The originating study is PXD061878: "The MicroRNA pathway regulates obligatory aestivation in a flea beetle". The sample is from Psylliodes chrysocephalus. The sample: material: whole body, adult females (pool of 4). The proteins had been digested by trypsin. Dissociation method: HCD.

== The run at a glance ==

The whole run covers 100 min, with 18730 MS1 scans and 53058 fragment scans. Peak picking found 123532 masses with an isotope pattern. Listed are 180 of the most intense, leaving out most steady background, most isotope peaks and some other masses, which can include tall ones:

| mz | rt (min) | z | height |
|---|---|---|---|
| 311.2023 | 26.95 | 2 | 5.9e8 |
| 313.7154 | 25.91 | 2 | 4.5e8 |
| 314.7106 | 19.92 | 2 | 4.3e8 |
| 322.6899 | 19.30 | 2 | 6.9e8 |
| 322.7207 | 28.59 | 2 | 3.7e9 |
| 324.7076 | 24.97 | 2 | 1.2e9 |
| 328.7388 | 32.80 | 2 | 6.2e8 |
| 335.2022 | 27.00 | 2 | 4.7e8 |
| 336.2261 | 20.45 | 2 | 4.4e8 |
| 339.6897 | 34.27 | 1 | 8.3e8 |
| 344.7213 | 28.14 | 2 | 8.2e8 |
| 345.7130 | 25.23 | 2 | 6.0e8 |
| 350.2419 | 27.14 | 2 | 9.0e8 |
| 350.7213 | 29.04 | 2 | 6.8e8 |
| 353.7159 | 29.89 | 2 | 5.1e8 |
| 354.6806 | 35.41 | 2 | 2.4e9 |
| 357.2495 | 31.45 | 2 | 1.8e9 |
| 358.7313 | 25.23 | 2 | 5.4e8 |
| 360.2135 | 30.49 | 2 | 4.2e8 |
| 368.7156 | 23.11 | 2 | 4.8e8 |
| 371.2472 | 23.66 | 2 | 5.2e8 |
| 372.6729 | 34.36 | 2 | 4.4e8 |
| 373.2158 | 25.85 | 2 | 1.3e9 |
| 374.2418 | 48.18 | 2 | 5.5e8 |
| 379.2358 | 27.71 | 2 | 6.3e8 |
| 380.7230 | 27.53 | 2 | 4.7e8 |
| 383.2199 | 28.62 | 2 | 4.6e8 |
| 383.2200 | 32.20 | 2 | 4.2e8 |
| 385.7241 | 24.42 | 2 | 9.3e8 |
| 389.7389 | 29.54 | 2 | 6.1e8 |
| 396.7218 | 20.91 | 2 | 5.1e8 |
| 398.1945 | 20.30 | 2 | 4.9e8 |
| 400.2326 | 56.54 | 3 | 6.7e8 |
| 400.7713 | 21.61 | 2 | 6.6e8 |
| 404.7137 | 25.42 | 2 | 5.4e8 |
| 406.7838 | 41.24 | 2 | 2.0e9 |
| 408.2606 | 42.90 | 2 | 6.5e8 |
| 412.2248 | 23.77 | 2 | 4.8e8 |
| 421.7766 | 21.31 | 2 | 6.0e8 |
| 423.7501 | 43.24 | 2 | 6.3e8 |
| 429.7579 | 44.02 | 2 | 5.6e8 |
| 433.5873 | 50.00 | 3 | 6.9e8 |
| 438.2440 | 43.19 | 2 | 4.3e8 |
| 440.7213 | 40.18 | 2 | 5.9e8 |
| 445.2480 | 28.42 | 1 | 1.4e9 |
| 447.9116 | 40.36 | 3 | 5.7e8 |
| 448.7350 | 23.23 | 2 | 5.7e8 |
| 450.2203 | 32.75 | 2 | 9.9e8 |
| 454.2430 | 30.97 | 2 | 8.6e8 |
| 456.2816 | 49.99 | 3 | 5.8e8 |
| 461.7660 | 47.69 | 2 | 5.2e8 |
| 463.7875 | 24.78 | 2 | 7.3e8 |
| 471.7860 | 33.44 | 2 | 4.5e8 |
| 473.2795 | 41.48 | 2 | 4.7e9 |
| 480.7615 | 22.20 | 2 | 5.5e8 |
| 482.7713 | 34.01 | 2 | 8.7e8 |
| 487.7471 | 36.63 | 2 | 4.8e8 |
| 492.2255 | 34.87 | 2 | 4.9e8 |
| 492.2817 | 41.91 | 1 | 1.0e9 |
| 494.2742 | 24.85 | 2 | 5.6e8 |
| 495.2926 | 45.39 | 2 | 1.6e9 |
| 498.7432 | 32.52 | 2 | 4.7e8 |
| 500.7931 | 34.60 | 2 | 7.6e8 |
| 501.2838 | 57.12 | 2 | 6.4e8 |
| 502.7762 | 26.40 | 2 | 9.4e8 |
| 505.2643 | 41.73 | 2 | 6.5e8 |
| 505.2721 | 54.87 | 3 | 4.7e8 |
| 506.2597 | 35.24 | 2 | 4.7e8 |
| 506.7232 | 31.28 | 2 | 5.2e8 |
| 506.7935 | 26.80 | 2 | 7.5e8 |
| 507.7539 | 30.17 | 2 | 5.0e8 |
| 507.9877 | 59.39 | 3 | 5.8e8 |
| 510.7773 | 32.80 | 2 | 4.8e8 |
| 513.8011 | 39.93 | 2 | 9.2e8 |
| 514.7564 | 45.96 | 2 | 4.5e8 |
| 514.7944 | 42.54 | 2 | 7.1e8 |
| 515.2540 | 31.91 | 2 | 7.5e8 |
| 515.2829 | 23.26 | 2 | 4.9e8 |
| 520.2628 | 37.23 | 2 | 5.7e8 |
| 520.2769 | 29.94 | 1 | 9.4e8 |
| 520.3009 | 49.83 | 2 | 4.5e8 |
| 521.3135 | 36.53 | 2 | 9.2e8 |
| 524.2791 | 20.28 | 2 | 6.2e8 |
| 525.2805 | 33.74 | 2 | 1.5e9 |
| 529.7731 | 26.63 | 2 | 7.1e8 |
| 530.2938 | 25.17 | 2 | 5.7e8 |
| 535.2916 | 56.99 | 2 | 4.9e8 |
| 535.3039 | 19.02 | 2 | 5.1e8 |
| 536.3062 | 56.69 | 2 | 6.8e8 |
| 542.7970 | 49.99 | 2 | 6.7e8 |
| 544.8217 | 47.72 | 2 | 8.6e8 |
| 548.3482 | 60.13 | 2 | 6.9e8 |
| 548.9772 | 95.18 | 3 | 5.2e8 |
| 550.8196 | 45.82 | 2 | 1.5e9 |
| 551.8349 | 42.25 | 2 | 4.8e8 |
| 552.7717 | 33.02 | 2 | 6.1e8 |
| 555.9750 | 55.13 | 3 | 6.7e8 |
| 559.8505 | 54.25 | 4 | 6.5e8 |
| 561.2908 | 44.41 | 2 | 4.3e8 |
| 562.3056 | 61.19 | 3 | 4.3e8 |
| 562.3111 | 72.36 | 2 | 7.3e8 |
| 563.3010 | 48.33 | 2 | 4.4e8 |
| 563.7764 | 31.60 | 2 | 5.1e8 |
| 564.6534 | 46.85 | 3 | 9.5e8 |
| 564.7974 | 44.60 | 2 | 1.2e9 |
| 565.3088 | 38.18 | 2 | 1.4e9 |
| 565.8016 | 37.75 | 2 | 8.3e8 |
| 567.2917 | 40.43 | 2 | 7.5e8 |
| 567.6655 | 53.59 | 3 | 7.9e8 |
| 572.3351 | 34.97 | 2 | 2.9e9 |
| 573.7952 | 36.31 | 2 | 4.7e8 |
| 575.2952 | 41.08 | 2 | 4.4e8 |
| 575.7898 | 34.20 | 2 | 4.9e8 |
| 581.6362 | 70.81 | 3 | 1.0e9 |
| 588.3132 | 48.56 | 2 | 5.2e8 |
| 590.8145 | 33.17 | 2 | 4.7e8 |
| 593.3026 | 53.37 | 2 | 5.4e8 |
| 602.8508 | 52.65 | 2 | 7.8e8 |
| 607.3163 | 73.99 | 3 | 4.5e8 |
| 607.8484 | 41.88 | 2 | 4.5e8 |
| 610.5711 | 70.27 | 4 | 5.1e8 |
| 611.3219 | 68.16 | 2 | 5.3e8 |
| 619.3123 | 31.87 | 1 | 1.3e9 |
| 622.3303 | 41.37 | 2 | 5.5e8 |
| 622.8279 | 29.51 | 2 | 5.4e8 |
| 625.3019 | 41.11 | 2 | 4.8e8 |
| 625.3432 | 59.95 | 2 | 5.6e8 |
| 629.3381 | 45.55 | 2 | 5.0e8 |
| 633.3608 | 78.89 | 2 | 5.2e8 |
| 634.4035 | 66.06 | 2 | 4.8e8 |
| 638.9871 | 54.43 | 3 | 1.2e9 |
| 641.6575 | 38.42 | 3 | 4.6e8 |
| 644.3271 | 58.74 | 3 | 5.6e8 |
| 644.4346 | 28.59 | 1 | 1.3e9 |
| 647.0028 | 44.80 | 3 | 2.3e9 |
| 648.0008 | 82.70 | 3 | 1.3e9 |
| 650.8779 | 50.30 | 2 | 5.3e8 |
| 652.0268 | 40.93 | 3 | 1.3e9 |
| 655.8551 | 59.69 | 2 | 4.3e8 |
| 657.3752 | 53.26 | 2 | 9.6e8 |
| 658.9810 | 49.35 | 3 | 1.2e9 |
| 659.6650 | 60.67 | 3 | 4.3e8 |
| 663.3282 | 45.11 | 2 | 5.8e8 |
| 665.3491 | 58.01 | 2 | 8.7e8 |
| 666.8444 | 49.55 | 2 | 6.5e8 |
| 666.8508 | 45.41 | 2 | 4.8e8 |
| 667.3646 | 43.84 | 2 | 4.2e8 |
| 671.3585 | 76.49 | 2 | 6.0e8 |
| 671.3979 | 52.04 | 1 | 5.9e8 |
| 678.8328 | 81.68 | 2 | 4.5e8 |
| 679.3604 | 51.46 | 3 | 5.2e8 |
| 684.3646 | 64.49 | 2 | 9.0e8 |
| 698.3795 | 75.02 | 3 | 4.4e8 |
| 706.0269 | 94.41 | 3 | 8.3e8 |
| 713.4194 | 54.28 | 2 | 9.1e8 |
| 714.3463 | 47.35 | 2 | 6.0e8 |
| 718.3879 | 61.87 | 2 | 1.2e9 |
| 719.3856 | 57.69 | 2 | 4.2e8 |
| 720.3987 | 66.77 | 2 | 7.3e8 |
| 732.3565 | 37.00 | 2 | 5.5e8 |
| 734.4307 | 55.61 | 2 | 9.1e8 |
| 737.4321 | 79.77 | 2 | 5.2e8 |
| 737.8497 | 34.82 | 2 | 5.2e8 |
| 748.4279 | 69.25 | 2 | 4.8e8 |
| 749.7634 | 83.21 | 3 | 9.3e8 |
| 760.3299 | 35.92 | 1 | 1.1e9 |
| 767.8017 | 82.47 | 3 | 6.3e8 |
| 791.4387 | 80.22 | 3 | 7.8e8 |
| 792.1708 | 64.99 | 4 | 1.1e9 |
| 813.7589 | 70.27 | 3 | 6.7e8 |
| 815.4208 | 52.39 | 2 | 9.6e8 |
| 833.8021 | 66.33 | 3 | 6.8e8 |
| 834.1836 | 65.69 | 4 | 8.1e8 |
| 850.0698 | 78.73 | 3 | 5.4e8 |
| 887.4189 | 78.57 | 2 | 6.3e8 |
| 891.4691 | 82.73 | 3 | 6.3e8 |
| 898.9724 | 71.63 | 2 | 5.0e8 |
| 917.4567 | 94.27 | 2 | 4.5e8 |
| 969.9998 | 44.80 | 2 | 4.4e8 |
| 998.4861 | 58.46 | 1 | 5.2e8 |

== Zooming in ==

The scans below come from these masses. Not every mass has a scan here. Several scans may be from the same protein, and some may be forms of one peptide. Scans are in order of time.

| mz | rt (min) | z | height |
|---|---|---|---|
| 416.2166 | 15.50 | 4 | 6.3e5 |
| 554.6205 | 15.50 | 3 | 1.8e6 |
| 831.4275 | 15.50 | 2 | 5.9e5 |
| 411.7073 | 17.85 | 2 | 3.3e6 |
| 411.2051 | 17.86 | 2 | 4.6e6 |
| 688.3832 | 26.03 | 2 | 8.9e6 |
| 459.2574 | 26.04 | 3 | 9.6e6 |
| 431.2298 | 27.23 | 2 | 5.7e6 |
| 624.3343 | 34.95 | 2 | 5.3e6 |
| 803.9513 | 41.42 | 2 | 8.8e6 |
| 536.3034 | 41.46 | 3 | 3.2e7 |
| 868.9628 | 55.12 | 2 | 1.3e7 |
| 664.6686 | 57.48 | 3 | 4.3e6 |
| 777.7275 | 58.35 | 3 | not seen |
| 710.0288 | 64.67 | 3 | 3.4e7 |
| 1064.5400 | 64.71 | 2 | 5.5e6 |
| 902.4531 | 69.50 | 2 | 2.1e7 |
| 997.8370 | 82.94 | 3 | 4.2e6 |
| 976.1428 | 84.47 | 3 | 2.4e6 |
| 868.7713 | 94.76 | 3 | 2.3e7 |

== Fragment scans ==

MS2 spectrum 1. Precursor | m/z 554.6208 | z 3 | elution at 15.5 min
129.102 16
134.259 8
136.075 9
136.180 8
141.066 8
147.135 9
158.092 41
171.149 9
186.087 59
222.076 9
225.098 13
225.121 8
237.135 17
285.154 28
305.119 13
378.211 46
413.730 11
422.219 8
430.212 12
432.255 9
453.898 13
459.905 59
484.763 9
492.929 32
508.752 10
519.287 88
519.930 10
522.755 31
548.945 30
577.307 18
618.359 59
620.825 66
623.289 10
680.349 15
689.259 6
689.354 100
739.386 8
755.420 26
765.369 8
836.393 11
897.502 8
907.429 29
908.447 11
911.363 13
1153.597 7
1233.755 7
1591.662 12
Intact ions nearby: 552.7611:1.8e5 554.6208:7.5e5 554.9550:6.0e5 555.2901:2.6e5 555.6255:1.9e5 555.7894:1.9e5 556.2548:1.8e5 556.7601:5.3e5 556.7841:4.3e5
Candidate: NAVHSGQAAAHVSVSAR
Probability: 99%
Assigned peaks: 432.255 -> y4 | 519.287 -> y5 | 618.359 -> y6 | 755.420 -> y7 | 378.211 -> y7 2+ | 413.730 -> y8 2+ | 897.502 -> y9 | 484.763 -> y10 2+ | 1153.597 -> y12 | 577.307 -> y12 2+ | 620.825 -> y13 2+ | 689.354 -> y14 2+ | 459.905 -> y14 3+ | 492.929 -> y15 3+ | 186.087 -> b2 | 285.154 -> b3 | 422.219 -> b4 | 765.369 -> b8 | 836.393 -> b9 | 907.429 -> b10 | 522.755 -> b11 2+ | 680.349 -> y14-H2O 2+ | 158.092 -> a2 | 548.945 -> precursor-NH3 3+ | 225.098 -> internal HS | 237.135 -> internal VH

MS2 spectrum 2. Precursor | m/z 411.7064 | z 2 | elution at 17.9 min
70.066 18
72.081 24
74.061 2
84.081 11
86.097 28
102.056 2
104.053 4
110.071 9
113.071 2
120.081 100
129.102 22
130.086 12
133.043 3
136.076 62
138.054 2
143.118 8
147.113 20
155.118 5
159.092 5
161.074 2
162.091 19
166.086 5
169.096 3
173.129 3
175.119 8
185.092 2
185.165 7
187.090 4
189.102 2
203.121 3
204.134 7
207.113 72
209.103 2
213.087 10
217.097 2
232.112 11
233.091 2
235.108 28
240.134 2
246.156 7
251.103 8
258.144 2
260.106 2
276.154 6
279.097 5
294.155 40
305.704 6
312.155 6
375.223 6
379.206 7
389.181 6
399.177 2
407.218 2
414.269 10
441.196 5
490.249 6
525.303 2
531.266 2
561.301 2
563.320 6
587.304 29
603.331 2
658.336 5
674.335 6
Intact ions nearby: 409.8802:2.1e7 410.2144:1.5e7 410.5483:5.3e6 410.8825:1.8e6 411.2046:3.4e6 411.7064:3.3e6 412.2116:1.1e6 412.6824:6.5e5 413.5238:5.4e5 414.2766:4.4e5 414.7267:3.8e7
Candidate: FSPDVEK via the M+1 peak
Probability: 99%
Assigned peaks: 147.113 -> y1 | 276.154 -> y2 | 375.223 -> y3 | 490.249 -> y4 | 587.304 -> y5 | 294.155 -> y5 2+ | 674.335 -> y6 | 235.108 -> b2 | 129.102 -> y1-H2O | 130.086 -> y1-NH3 | 258.144 -> y2-H2O | 217.097 -> b2-H2O | 207.113 -> a2 | 185.092 -> internal SP | 213.087 -> internal PD | 312.155 -> internal PDV | 441.196 -> internal PDVE | 70.066 -> imm P | 72.081 -> imm V | 84.081 -> imm K-NH3 | 102.056 -> imm E | 120.081 -> imm F

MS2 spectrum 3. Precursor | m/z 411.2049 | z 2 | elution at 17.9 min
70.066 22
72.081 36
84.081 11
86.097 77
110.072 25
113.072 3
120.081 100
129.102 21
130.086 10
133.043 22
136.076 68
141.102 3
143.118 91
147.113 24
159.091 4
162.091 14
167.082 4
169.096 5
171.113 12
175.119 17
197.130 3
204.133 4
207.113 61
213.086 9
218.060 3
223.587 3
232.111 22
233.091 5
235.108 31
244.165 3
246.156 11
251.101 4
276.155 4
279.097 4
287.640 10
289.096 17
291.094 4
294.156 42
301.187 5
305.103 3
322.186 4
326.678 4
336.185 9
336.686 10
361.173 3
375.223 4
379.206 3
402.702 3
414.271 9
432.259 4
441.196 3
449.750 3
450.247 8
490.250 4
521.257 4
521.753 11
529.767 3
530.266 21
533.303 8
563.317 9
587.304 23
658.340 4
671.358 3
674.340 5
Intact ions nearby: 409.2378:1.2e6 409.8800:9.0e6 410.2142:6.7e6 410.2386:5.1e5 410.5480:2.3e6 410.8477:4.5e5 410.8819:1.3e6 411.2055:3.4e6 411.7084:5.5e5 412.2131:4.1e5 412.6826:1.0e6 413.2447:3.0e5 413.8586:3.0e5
Candidate: FSPDVEK
Probability: 99%
Assigned peaks: 147.113 -> y1 | 276.155 -> y2 | 375.223 -> y3 | 490.250 -> y4 | 587.304 -> y5 | 294.156 -> y5 2+ | 674.340 -> y6 | 235.108 -> b2 | 129.102 -> y1-H2O | 130.086 -> y1-NH3 | 207.113 -> a2 | 441.196 -> internal PDVE | 70.066 -> imm P | 72.081 -> imm V | 84.081 -> imm K-NH3 | 120.081 -> imm F

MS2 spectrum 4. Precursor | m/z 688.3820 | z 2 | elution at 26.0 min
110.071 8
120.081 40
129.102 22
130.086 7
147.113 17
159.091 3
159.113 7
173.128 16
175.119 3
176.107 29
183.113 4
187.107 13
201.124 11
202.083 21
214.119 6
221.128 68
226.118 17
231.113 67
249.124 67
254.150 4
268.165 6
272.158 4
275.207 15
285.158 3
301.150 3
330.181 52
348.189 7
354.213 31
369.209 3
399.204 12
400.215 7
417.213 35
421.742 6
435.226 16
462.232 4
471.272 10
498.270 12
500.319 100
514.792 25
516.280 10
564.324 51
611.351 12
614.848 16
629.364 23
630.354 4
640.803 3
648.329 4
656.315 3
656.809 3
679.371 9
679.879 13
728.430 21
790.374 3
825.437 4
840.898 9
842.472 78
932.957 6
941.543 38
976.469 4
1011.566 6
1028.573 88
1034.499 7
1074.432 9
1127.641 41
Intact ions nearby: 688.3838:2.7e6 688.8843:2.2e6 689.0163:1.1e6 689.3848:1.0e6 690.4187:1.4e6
Candidate: FTVSVNVEPQKK
Probability: 99%
Assigned peaks: 147.113 -> y1 | 275.207 -> y2 | 500.319 -> y4 | 629.364 -> y5 | 728.430 -> y6 | 842.472 -> y7 | 421.742 -> y7 2+ | 941.543 -> y8 | 471.272 -> y8 2+ | 1028.573 -> y9 | 514.792 -> y9 2+ | 1127.641 -> y10 | 564.324 -> y10 2+ | 614.848 -> y11 2+ | 249.124 -> b2 | 348.189 -> b3 | 435.226 -> b4 | 648.329 -> b6 | 129.102 -> y1-H2O | 130.086 -> y1-NH3 | 611.351 -> y5-H2O | 825.437 -> y7-NH3 | 231.113 -> b2-H2O | 330.181 -> b3-H2O | 417.213 -> b4-H2O | 516.280 -> b5-H2O | 221.128 -> a2 | 679.371 -> precursor-H2O 2+ | 159.113 -> internal VS-CO | 173.128 -> internal TV-CO | 183.113 -> internal TV-H2O | 187.107 -> internal VS | 201.124 -> internal TV | 214.119 -> internal VN | 226.118 -> internal PQ | 301.150 -> internal SVN | 354.213 -> internal PQK | 120.081 -> imm F

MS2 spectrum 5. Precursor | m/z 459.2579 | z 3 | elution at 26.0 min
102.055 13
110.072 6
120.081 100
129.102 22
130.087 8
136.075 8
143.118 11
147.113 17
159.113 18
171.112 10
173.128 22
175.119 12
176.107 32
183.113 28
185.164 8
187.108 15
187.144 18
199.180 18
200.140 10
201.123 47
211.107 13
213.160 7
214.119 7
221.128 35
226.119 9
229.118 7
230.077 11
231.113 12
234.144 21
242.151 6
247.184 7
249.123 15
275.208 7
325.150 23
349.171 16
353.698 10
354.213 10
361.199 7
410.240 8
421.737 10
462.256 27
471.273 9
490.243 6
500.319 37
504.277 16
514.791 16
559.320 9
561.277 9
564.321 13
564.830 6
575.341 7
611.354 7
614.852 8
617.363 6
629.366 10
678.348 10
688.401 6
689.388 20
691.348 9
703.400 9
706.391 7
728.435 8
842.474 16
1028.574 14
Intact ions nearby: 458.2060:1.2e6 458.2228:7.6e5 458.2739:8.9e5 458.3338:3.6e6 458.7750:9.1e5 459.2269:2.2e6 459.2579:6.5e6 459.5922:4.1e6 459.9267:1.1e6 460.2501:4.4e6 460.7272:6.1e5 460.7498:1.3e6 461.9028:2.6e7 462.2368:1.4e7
The same neutral mass as scan 4, at another charge and at about the same time. Recurring here: scan 4's y6, y7, y7 2+, y8 2+, y9, y9 2+, y10 2+ and y11 2+.
Candidate: FTVSVNVEPQKK
Probability: 99%
Assigned peaks: 147.113 -> y1 | 275.208 -> y2 | 500.319 -> y4 | 629.366 -> y5 | 728.435 -> y6 | 842.474 -> y7 | 421.737 -> y7 2+ | 471.273 -> y8 2+ | 1028.574 -> y9 | 514.791 -> y9 2+ | 564.321 -> y10 2+ | 614.852 -> y11 2+ | 249.123 -> b2 | 129.102 -> y1-H2O | 130.087 -> y1-NH3 | 242.151 -> y4-NH3 2+ | 611.354 -> y5-H2O | 231.113 -> b2-H2O | 221.128 -> a2 | 354.213 -> internal PQK | 102.055 -> imm E | 120.081 -> imm F

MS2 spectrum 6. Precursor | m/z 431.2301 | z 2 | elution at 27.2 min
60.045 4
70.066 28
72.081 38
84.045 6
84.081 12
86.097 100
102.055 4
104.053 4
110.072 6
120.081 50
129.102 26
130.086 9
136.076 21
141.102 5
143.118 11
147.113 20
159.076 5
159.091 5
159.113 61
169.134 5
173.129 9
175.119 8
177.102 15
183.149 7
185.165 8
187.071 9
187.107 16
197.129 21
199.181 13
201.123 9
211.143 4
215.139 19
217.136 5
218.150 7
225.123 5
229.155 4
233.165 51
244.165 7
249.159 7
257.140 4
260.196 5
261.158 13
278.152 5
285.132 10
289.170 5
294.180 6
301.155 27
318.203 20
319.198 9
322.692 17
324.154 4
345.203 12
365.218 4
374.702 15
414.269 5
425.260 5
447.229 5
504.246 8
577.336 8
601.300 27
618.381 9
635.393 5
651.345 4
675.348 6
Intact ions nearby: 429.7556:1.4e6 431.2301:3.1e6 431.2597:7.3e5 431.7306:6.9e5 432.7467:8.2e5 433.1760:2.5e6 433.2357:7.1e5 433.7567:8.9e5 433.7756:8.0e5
Candidate: SVDIWNK
Probability: 60%
Other possibilities: FIPPEMK (10%); something unlisted (30%)
Different peptides fit this precursor.
Assigned peaks, taking the likeliest candidate: 147.113 -> y1 | 261.158 -> y2 | 447.229 -> y3 | 675.348 -> y5 | 187.107 -> b2 | 601.300 -> b5 | 129.102 -> y1-H2O | 130.086 -> y1-NH3 | 60.045 -> a1 | 159.113 -> a2 | 72.081 -> imm V | 84.081 -> imm K-NH3 | 86.097 -> imm L/I | 159.091 -> imm W

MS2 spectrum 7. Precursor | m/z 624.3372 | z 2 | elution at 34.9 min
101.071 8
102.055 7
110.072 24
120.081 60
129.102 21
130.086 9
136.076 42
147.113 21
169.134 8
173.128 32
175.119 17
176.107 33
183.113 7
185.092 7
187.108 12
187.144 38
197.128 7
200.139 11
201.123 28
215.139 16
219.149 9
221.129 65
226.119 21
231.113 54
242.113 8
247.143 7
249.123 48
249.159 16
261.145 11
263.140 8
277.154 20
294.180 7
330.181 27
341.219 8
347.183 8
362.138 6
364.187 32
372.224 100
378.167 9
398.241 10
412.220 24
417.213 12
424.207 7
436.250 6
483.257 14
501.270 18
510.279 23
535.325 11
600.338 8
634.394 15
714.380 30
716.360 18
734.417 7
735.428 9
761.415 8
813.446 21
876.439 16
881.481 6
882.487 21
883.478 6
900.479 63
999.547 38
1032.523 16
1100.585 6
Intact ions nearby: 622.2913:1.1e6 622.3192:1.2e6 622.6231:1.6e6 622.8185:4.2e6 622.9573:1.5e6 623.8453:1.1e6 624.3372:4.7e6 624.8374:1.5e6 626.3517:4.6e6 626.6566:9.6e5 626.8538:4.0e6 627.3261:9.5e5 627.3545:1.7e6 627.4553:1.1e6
Relative to scan 4, this peptide measures about 128.09 Da lighter. The peaks in common include that scan's b2 and y1. Shifted by that mass: scan 4's y4 to 372.224 (y3 here), y5 to 501.270 (y4 here), y6 to 600.338 (y5 here), y7 to 714.380 (y6 here), y8 to 813.446 (y7 here).
Candidate: FTVSVNVEPQK
Probability: 99%
Assigned peaks: 147.113 -> y1 | 372.224 -> y3 | 501.270 -> y4 | 600.338 -> y5 | 714.380 -> y6 | 813.446 -> y7 | 900.479 -> y8 | 999.547 -> y9 | 1100.585 -> y10 | 249.123 -> b2 | 876.439 -> b8 | 129.102 -> y1-H2O | 130.086 -> y1-NH3 | 483.257 -> y4-H2O | 231.113 -> b2-H2O | 330.181 -> b3-H2O | 417.213 -> b4-H2O | 221.129 -> a2 | 173.128 -> internal TV-CO | 183.113 -> internal TV-H2O | 187.108 -> internal VS | 201.123 -> internal TV | 226.119 -> internal PQ | 101.071 -> imm Q | 102.055 -> imm E | 120.081 -> imm F

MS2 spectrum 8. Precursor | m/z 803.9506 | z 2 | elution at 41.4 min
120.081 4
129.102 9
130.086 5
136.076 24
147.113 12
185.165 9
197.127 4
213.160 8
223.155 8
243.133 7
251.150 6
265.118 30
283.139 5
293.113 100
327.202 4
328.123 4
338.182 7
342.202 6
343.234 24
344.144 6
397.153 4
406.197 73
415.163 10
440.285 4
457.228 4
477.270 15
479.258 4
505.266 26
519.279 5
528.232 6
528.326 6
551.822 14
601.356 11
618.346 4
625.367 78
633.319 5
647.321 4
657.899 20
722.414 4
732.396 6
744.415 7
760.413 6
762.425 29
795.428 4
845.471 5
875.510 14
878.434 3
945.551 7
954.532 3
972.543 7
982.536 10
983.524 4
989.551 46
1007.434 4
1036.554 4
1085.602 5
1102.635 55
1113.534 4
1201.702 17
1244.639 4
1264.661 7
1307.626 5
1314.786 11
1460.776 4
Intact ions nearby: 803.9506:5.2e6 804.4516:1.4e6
Candidate: YELVINIHPGQPVK
Probability: 99%
Assigned peaks: 147.113 -> y1 | 343.234 -> y3 | 625.367 -> y6 | 762.425 -> y7 | 875.510 -> y8 | 989.551 -> y9 | 1102.635 -> y10 | 551.822 -> y10 2+ | 1201.702 -> y11 | 601.356 -> y11 2+ | 1314.786 -> y12 | 657.899 -> y12 2+ | 722.414 -> y13 2+ | 293.113 -> b2 | 406.197 -> b3 | 505.266 -> b4 | 618.346 -> b5 | 732.396 -> b6 | 845.471 -> b7 | 982.536 -> b8 | 1264.661 -> b11 | 1460.776 -> b13 | 129.102 -> y1-H2O | 130.086 -> y1-NH3 | 1085.602 -> y10-NH3 | 265.118 -> a2 | 477.270 -> a4 | 185.165 -> internal LV-CO | 197.127 -> internal PV | 213.160 -> internal LV | 223.155 -> internal IH-CO | 243.133 -> internal EL | 251.150 -> internal IH | 283.139 -> internal PGQ | 327.202 -> internal VIN | 342.202 -> internal ELV | 440.285 -> internal LVIN | 479.258 -> internal PGQPV | 136.076 -> imm Y

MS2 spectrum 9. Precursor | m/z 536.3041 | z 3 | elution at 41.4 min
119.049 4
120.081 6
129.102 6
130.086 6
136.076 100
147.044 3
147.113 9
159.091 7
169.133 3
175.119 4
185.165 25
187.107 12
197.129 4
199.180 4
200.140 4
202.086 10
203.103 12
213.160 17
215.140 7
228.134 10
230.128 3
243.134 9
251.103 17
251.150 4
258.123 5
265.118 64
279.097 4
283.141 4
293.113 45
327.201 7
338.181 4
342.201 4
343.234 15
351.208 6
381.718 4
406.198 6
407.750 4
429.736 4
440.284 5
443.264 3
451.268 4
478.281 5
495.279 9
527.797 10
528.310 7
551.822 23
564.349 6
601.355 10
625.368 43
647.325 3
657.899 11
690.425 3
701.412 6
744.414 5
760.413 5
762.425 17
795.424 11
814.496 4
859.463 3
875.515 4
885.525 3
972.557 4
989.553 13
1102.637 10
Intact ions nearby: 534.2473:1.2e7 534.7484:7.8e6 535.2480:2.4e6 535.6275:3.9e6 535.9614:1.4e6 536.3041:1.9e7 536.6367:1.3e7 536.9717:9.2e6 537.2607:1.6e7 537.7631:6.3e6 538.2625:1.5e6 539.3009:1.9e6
The same neutral mass as scan 8, at another charge and at about the same time. The peaks in common include that scan's y6, y7, y8, y9, y10, y10 2+, y11 2+ and y12 2+.
Candidate: YELVINIHPGQPVK
Probability: 99%
Assigned peaks: 147.113 -> y1 | 343.234 -> y3 | 528.310 -> y5 | 625.368 -> y6 | 762.425 -> y7 | 381.718 -> y7 2+ | 875.515 -> y8 | 989.553 -> y9 | 495.279 -> y9 2+ | 1102.637 -> y10 | 551.822 -> y10 2+ | 601.355 -> y11 2+ | 657.899 -> y12 2+ | 293.113 -> b2 | 406.198 -> b3 | 129.102 -> y1-H2O | 130.086 -> y1-NH3 | 265.118 -> a2 | 169.133 -> internal PV-CO | 185.165 -> internal LV-CO | 197.129 -> internal PV | 200.140 -> internal IN-CO | 213.160 -> internal LV | 215.140 -> internal EL-CO | 228.134 -> internal IN | 243.134 -> internal EL | 251.150 -> internal IH | 283.141 -> internal PGQ | 327.201 -> internal VIN | 342.201 -> internal ELV | 440.284 -> internal LVIN | 136.076 -> imm Y

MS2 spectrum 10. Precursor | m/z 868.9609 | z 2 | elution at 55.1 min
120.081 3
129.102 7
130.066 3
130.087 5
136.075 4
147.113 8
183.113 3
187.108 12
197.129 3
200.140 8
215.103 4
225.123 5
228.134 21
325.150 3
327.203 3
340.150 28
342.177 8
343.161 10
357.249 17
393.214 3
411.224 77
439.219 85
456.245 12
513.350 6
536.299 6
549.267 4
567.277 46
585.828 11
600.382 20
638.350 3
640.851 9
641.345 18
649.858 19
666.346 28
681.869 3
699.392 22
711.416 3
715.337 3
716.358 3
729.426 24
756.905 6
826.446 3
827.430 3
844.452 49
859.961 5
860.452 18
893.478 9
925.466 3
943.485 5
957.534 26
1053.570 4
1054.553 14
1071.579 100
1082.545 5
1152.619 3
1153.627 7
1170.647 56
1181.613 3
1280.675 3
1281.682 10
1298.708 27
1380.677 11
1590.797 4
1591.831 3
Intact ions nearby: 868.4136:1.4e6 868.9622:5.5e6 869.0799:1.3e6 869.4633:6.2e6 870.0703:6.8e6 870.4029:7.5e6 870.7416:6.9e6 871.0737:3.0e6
Candidate: [Gln->pyro-Glu]-QLDVQVNIDESRPLK
Probability: 99%
Assigned peaks: 147.113 -> y1 | 357.249 -> y3 | 513.350 -> y4 | 600.382 -> y5 | 729.426 -> y6 | 844.452 -> y7 | 957.534 -> y8 | 1071.579 -> y9 | 536.299 -> y9 2+ | 1170.647 -> y10 | 585.828 -> y10 2+ | 1298.708 -> y11 | 649.858 -> y11 2+ | 699.392 -> y12 2+ | 756.905 -> y13 2+ | 225.123 -> b2 | 340.150 -> b3 | 439.219 -> b4 | 567.277 -> b5 | 666.346 -> b6 | 893.478 -> b8 | 1380.677 -> b12 | 129.102 -> y1-H2O | 130.087 -> y1-NH3 | 711.416 -> y6-H2O | 826.446 -> y7-H2O | 827.430 -> y7-NH3 | 1053.570 -> y9-H2O | 1054.553 -> y9-NH3 | 1153.627 -> y10-NH3 | 1281.682 -> y11-NH3 | 640.851 -> y11-H2O 2+ | 641.345 -> y11-NH3 2+ | 549.267 -> b5-H2O | 197.129 -> a2 | 411.224 -> a4 | 638.350 -> a6 | 859.961 -> precursor-H2O 2+ | 860.452 -> precursor-NH3 2+ | 187.108 -> internal DV-CO | 200.140 -> internal VQ-CO | 215.103 -> internal DV | 228.134 -> internal VQ | 327.203 -> internal VQV | 342.177 -> internal QVN | 343.161 -> internal DVQ | 456.245 -> internal LDVQ

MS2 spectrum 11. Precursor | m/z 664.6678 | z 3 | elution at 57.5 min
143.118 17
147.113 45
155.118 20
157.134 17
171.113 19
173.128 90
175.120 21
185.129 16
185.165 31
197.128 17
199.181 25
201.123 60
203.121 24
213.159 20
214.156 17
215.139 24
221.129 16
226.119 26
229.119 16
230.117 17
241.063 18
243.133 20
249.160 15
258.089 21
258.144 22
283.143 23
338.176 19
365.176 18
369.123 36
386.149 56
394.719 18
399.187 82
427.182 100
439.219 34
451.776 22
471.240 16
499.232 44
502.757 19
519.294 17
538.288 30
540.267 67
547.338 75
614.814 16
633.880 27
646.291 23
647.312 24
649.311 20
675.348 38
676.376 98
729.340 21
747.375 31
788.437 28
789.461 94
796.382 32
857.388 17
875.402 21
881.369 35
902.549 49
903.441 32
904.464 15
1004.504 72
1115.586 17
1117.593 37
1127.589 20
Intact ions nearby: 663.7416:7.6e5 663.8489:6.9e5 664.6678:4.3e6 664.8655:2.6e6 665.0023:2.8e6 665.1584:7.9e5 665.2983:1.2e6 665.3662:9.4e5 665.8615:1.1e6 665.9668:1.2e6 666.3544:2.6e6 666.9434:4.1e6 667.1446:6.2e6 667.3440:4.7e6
Candidate: C[Carbamidomethyl]PQIFTQLTDLHVYEK
Probability: 99%
Assigned peaks: 147.113 -> y1 | 439.219 -> y3 | 538.288 -> y4 | 675.348 -> y5 | 338.176 -> y5 2+ | 788.437 -> y6 | 394.719 -> y6 2+ | 903.441 -> y7 | 1004.504 -> y8 | 502.757 -> y8 2+ | 1117.593 -> y9 | 747.375 -> y12 2+ | 258.089 -> b2 | 386.149 -> b3 | 499.232 -> b4 | 646.291 -> b5 | 875.402 -> b7 | 258.144 -> y2-H2O | 614.814 -> y10-NH3 2+ | 369.123 -> b3-NH3 | 729.340 -> b6-H2O | 857.388 -> b7-H2O | 471.240 -> a4

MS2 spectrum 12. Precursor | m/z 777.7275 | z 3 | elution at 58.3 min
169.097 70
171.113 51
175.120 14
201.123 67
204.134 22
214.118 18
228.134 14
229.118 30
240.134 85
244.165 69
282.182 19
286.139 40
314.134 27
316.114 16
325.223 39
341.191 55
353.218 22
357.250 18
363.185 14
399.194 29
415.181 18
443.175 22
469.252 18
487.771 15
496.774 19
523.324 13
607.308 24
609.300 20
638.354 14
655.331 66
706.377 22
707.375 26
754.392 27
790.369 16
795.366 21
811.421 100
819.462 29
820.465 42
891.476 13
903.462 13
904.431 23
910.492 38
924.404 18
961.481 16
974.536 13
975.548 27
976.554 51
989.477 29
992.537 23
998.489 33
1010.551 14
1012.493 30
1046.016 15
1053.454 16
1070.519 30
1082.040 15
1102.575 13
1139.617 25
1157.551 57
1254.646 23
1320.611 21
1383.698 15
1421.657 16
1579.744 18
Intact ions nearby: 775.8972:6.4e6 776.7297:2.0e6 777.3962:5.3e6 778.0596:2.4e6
Candidate: APAIGIDLGTTYSC[Carbamidomethyl]VGVWQHGK via the M+1 peak
Probability: 99%
Assigned peaks: 204.134 -> y2 | 341.191 -> y3 | 469.252 -> y4 | 655.331 -> y5 | 754.392 -> y6 | 811.421 -> y7 | 910.492 -> y8 | 1070.519 -> y9 | 1157.551 -> y10 | 1320.611 -> y11 | 1421.657 -> y12 | 1579.744 -> y14 | 790.369 -> y14 2+ | 904.431 -> y16 2+ | 989.477 -> y18 2+ | 1046.016 -> y19 2+ | 169.097 -> b2 | 240.134 -> b3 | 353.218 -> b4 | 523.324 -> b6 | 638.354 -> b7 | 1010.551 -> b11 | 992.537 -> b11-H2O | 325.223 -> a4 | 171.113 -> internal IG | 201.123 -> internal ID-CO | 229.118 -> internal ID | 282.182 -> internal PAI | 286.139 -> internal GID

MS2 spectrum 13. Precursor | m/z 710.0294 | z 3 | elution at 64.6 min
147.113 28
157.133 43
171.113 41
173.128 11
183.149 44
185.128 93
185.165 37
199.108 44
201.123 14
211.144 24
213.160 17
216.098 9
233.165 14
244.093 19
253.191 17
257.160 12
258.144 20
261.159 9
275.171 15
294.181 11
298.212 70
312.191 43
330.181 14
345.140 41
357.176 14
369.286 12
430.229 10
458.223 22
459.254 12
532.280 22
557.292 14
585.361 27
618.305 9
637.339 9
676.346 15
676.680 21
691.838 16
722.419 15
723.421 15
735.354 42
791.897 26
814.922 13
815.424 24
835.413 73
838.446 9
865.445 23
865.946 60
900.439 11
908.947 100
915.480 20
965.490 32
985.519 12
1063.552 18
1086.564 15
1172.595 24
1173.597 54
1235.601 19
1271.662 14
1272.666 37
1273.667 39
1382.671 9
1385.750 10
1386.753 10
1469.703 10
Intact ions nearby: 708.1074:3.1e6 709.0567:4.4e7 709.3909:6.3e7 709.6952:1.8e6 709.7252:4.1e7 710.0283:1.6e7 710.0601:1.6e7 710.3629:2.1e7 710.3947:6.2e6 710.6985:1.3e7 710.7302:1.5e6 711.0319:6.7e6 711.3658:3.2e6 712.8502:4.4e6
Candidate: TPIFSLSFGDGADREFLQK
Probability: 99%
Assigned peaks: 147.113 -> y1 | 275.171 -> y2 | 1063.552 -> y9 | 532.280 -> y9 2+ | 1235.601 -> y11 | 618.305 -> y11 2+ | 1382.671 -> y12 | 691.838 -> y12 2+ | 1469.703 -> y13 | 735.354 -> y13 2+ | 791.897 -> y14 2+ | 835.413 -> y15 2+ | 908.947 -> y16 2+ | 965.490 -> y17 2+ | 676.346 -> y18 3+ | 199.108 -> b2 | 312.191 -> b3 | 257.160 -> y2-H2O | 258.144 -> y2-NH3 | 900.439 -> y16-NH3 2+ | 294.181 -> b3-H2O | 171.113 -> a2 | 244.093 -> internal DGA | 676.680 -> y18 3+ iso1
Probably co-isolated: LALVTGGEIVSTFDHPELVK, charge 3, m/z 709.06; its peaks: 185.128 -> b2 | 298.212 -> b3 | 585.361 -> y5 | 722.419 -> y6 | 1172.595 -> y10 | 1271.662 -> y11

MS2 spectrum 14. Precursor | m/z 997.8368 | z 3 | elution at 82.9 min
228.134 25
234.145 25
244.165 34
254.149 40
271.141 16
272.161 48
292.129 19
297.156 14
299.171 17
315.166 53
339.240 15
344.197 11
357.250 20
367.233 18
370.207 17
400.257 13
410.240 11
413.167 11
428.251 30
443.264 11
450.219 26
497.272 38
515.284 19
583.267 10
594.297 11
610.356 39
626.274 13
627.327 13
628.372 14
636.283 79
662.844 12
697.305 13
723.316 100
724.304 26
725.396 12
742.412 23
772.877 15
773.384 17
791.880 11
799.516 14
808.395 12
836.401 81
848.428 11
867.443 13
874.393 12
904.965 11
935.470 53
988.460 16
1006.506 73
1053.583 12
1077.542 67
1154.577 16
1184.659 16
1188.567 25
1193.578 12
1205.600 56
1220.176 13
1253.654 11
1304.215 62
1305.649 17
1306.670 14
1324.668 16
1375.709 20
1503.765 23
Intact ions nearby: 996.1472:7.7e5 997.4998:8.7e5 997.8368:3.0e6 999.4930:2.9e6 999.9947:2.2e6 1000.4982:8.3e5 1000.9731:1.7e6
Candidate: SLNLSINPDEAVAYGAAVQAAVLSGETDSK via the M+1 peak
Probability: 99%
Assigned peaks: 234.145 -> y2 | 450.219 -> y4 | 636.283 -> y6 | 723.316 -> y7 | 836.401 -> y8 | 935.470 -> y9 | 1006.506 -> y10 | 1077.542 -> y11 | 1205.600 -> y12 | 1375.709 -> y14 | 1503.765 -> y16 | 315.166 -> b3 | 428.251 -> b4 | 515.284 -> b5 | 628.372 -> b6 | 742.412 -> b7 | 1154.577 -> b11 | 1324.668 -> b13 | 1188.567 -> y12-NH3 | 594.297 -> y12-H2O 2+ | 297.156 -> b3-H2O | 410.240 -> b4-H2O | 497.272 -> b5-H2O | 610.356 -> b6-H2O | 1306.670 -> b13-H2O | 400.257 -> a4 | 228.134 -> internal LN | 271.141 -> internal QAA | 292.129 -> internal AYG | 299.171 -> internal AVQ | 370.207 -> internal AAVQ | 413.167 -> internal PDEA

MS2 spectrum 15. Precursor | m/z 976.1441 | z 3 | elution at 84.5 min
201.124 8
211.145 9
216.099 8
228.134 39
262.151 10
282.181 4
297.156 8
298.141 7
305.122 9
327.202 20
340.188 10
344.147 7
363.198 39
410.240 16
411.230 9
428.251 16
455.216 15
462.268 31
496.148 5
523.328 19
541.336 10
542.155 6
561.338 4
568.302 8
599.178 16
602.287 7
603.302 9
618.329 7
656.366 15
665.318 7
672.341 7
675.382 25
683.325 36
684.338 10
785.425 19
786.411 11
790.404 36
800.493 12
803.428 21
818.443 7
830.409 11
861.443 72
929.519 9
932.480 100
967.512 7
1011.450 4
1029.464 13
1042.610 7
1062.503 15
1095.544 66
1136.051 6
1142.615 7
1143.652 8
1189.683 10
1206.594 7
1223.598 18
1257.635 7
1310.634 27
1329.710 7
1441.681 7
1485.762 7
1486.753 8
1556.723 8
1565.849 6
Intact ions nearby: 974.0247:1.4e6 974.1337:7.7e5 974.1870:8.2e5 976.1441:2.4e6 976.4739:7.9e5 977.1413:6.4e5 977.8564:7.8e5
Candidate: LNVTIDFPLEDLDMSQYAADNVVTSR
Probability: 99%
Assigned peaks: 262.151 -> y2 | 363.198 -> y3 | 462.268 -> y4 | 561.338 -> y5 | 675.382 -> y6 | 790.404 -> y7 | 861.443 -> y8 | 932.480 -> y9 | 1095.544 -> y10 | 1223.598 -> y11 | 1310.634 -> y12 | 1441.681 -> y13 | 1556.723 -> y14 | 1062.503 -> y19 2+ | 1136.051 -> y20 2+ | 228.134 -> b2 | 327.202 -> b3 | 428.251 -> b4 | 541.336 -> b5 | 656.366 -> b6 | 803.428 -> b7 | 1142.615 -> b10 | 1257.635 -> b11 | 1485.762 -> b13 | 1206.594 -> y11-NH3 | 603.302 -> y11-H2O 2+ | 410.240 -> b4-H2O | 411.230 -> b4-NH3 | 523.328 -> b5-H2O | 785.425 -> b7-H2O | 786.411 -> b7-NH3 | 201.124 -> internal VT | 211.145 -> internal PL | 216.099 -> internal SQ | 340.188 -> internal PLE | 344.147 -> internal DLD | 455.216 -> internal PLED | 568.302 -> internal PLEDL | 683.325 -> internal PLEDLD | 1486.753 -> b13 iso1

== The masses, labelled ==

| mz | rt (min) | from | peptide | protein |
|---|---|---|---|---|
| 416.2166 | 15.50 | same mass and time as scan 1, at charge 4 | NAVHSGQAAAHVSVSAR | Inter-alpha-trypsin inhibitor heavy chain H4-like (A0A9P0D8H6) |
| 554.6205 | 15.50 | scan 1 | NAVHSGQAAAHVSVSAR | Inter-alpha-trypsin inhibitor heavy chain H4-like (A0A9P0D8H6) |
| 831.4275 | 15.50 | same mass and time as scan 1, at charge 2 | NAVHSGQAAAHVSVSAR | Inter-alpha-trypsin inhibitor heavy chain H4-like (A0A9P0D8H6) |
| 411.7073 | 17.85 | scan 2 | FSPDVEK via the M+1 peak | Inter-alpha-trypsin inhibitor heavy chain H4-like (A0A9P0D8H6) |
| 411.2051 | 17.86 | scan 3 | FSPDVEK | Inter-alpha-trypsin inhibitor heavy chain H4-like (A0A9P0D8H6) |
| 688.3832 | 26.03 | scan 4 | FTVSVNVEPQKK | Inter-alpha-trypsin inhibitor heavy chain H4-like (A0A9P0D8H6) |
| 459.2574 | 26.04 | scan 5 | FTVSVNVEPQKK | Inter-alpha-trypsin inhibitor heavy chain H4-like (A0A9P0D8H6) |
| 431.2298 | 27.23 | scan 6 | SVDIWNK (uncertain) | Cleavage stimulation factor subunit 3 (A0A9P0DCW1), if the peptide is right |
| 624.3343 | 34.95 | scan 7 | FTVSVNVEPQK | Inter-alpha-trypsin inhibitor heavy chain H4-like (A0A9P0D8H6) |
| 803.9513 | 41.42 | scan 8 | YELVINIHPGQPVK | Inter-alpha-trypsin inhibitor heavy chain H4-like (A0A9P0D8H6) |
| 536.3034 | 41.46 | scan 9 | YELVINIHPGQPVK | Inter-alpha-trypsin inhibitor heavy chain H4-like (A0A9P0D8H6) |
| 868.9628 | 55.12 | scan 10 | [Gln->pyro-Glu]-QLDVQVNIDESRPLK | Inter-alpha-trypsin inhibitor heavy chain H4-like (A0A9P0D8H6) |
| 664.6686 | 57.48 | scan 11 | C[Carbamidomethyl]PQIFTQLTDLHVYEK | Inter-alpha-trypsin inhibitor heavy chain H4-like (A0A9P0D8H6) |
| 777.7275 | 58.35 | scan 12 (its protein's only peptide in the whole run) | APAIGIDLGTTYSC[Carbamidomethyl]VGVWQHGK via the M+1 peak | Heat shock protein 70 (A0A9P0CGX1) (rests on one peptide) |
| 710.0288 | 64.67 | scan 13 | TPIFSLSFGDGADREFLQK | Inter-alpha-trypsin inhibitor heavy chain H4-like (A0A9P0D8H6) |
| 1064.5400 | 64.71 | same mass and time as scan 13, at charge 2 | TPIFSLSFGDGADREFLQK | Inter-alpha-trypsin inhibitor heavy chain H4-like (A0A9P0D8H6) |
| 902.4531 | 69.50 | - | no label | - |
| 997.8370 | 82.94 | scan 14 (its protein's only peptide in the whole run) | SLNLSINPDEAVAYGAAVQAAVLSGETDSK via the M+1 peak | Heat shock protein 70 (A0A9P0CGX1) (rests on one peptide) |
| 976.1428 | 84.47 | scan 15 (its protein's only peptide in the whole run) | LNVTIDFPLEDLDMSQYAADNVVTSR | Ubiquitin carboxyl-terminal hydrolase (A0A9P0CQE3) (rests on one peptide) |
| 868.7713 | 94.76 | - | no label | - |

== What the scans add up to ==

- Scans 1, 2, 3, 4, 5, 7, 8, 9, 10, 11 and 13: 8 peptides of Inter-alpha-trypsin inhibitor heavy chain H4-like (PSYICH_LOCUS13142, A0A9P0D8H6). These scans cover residues 130-146, 151-162, 180-208, 246-252, 474-492 and 835-850 of its 865 residues.
- Scans 12 and 14: 2 peptides of Heat shock protein 70 (PSYICH_LOCUS746, A0A9P0CGX1). These scans cover residues 4-25 and 359-388 of its 644 residues.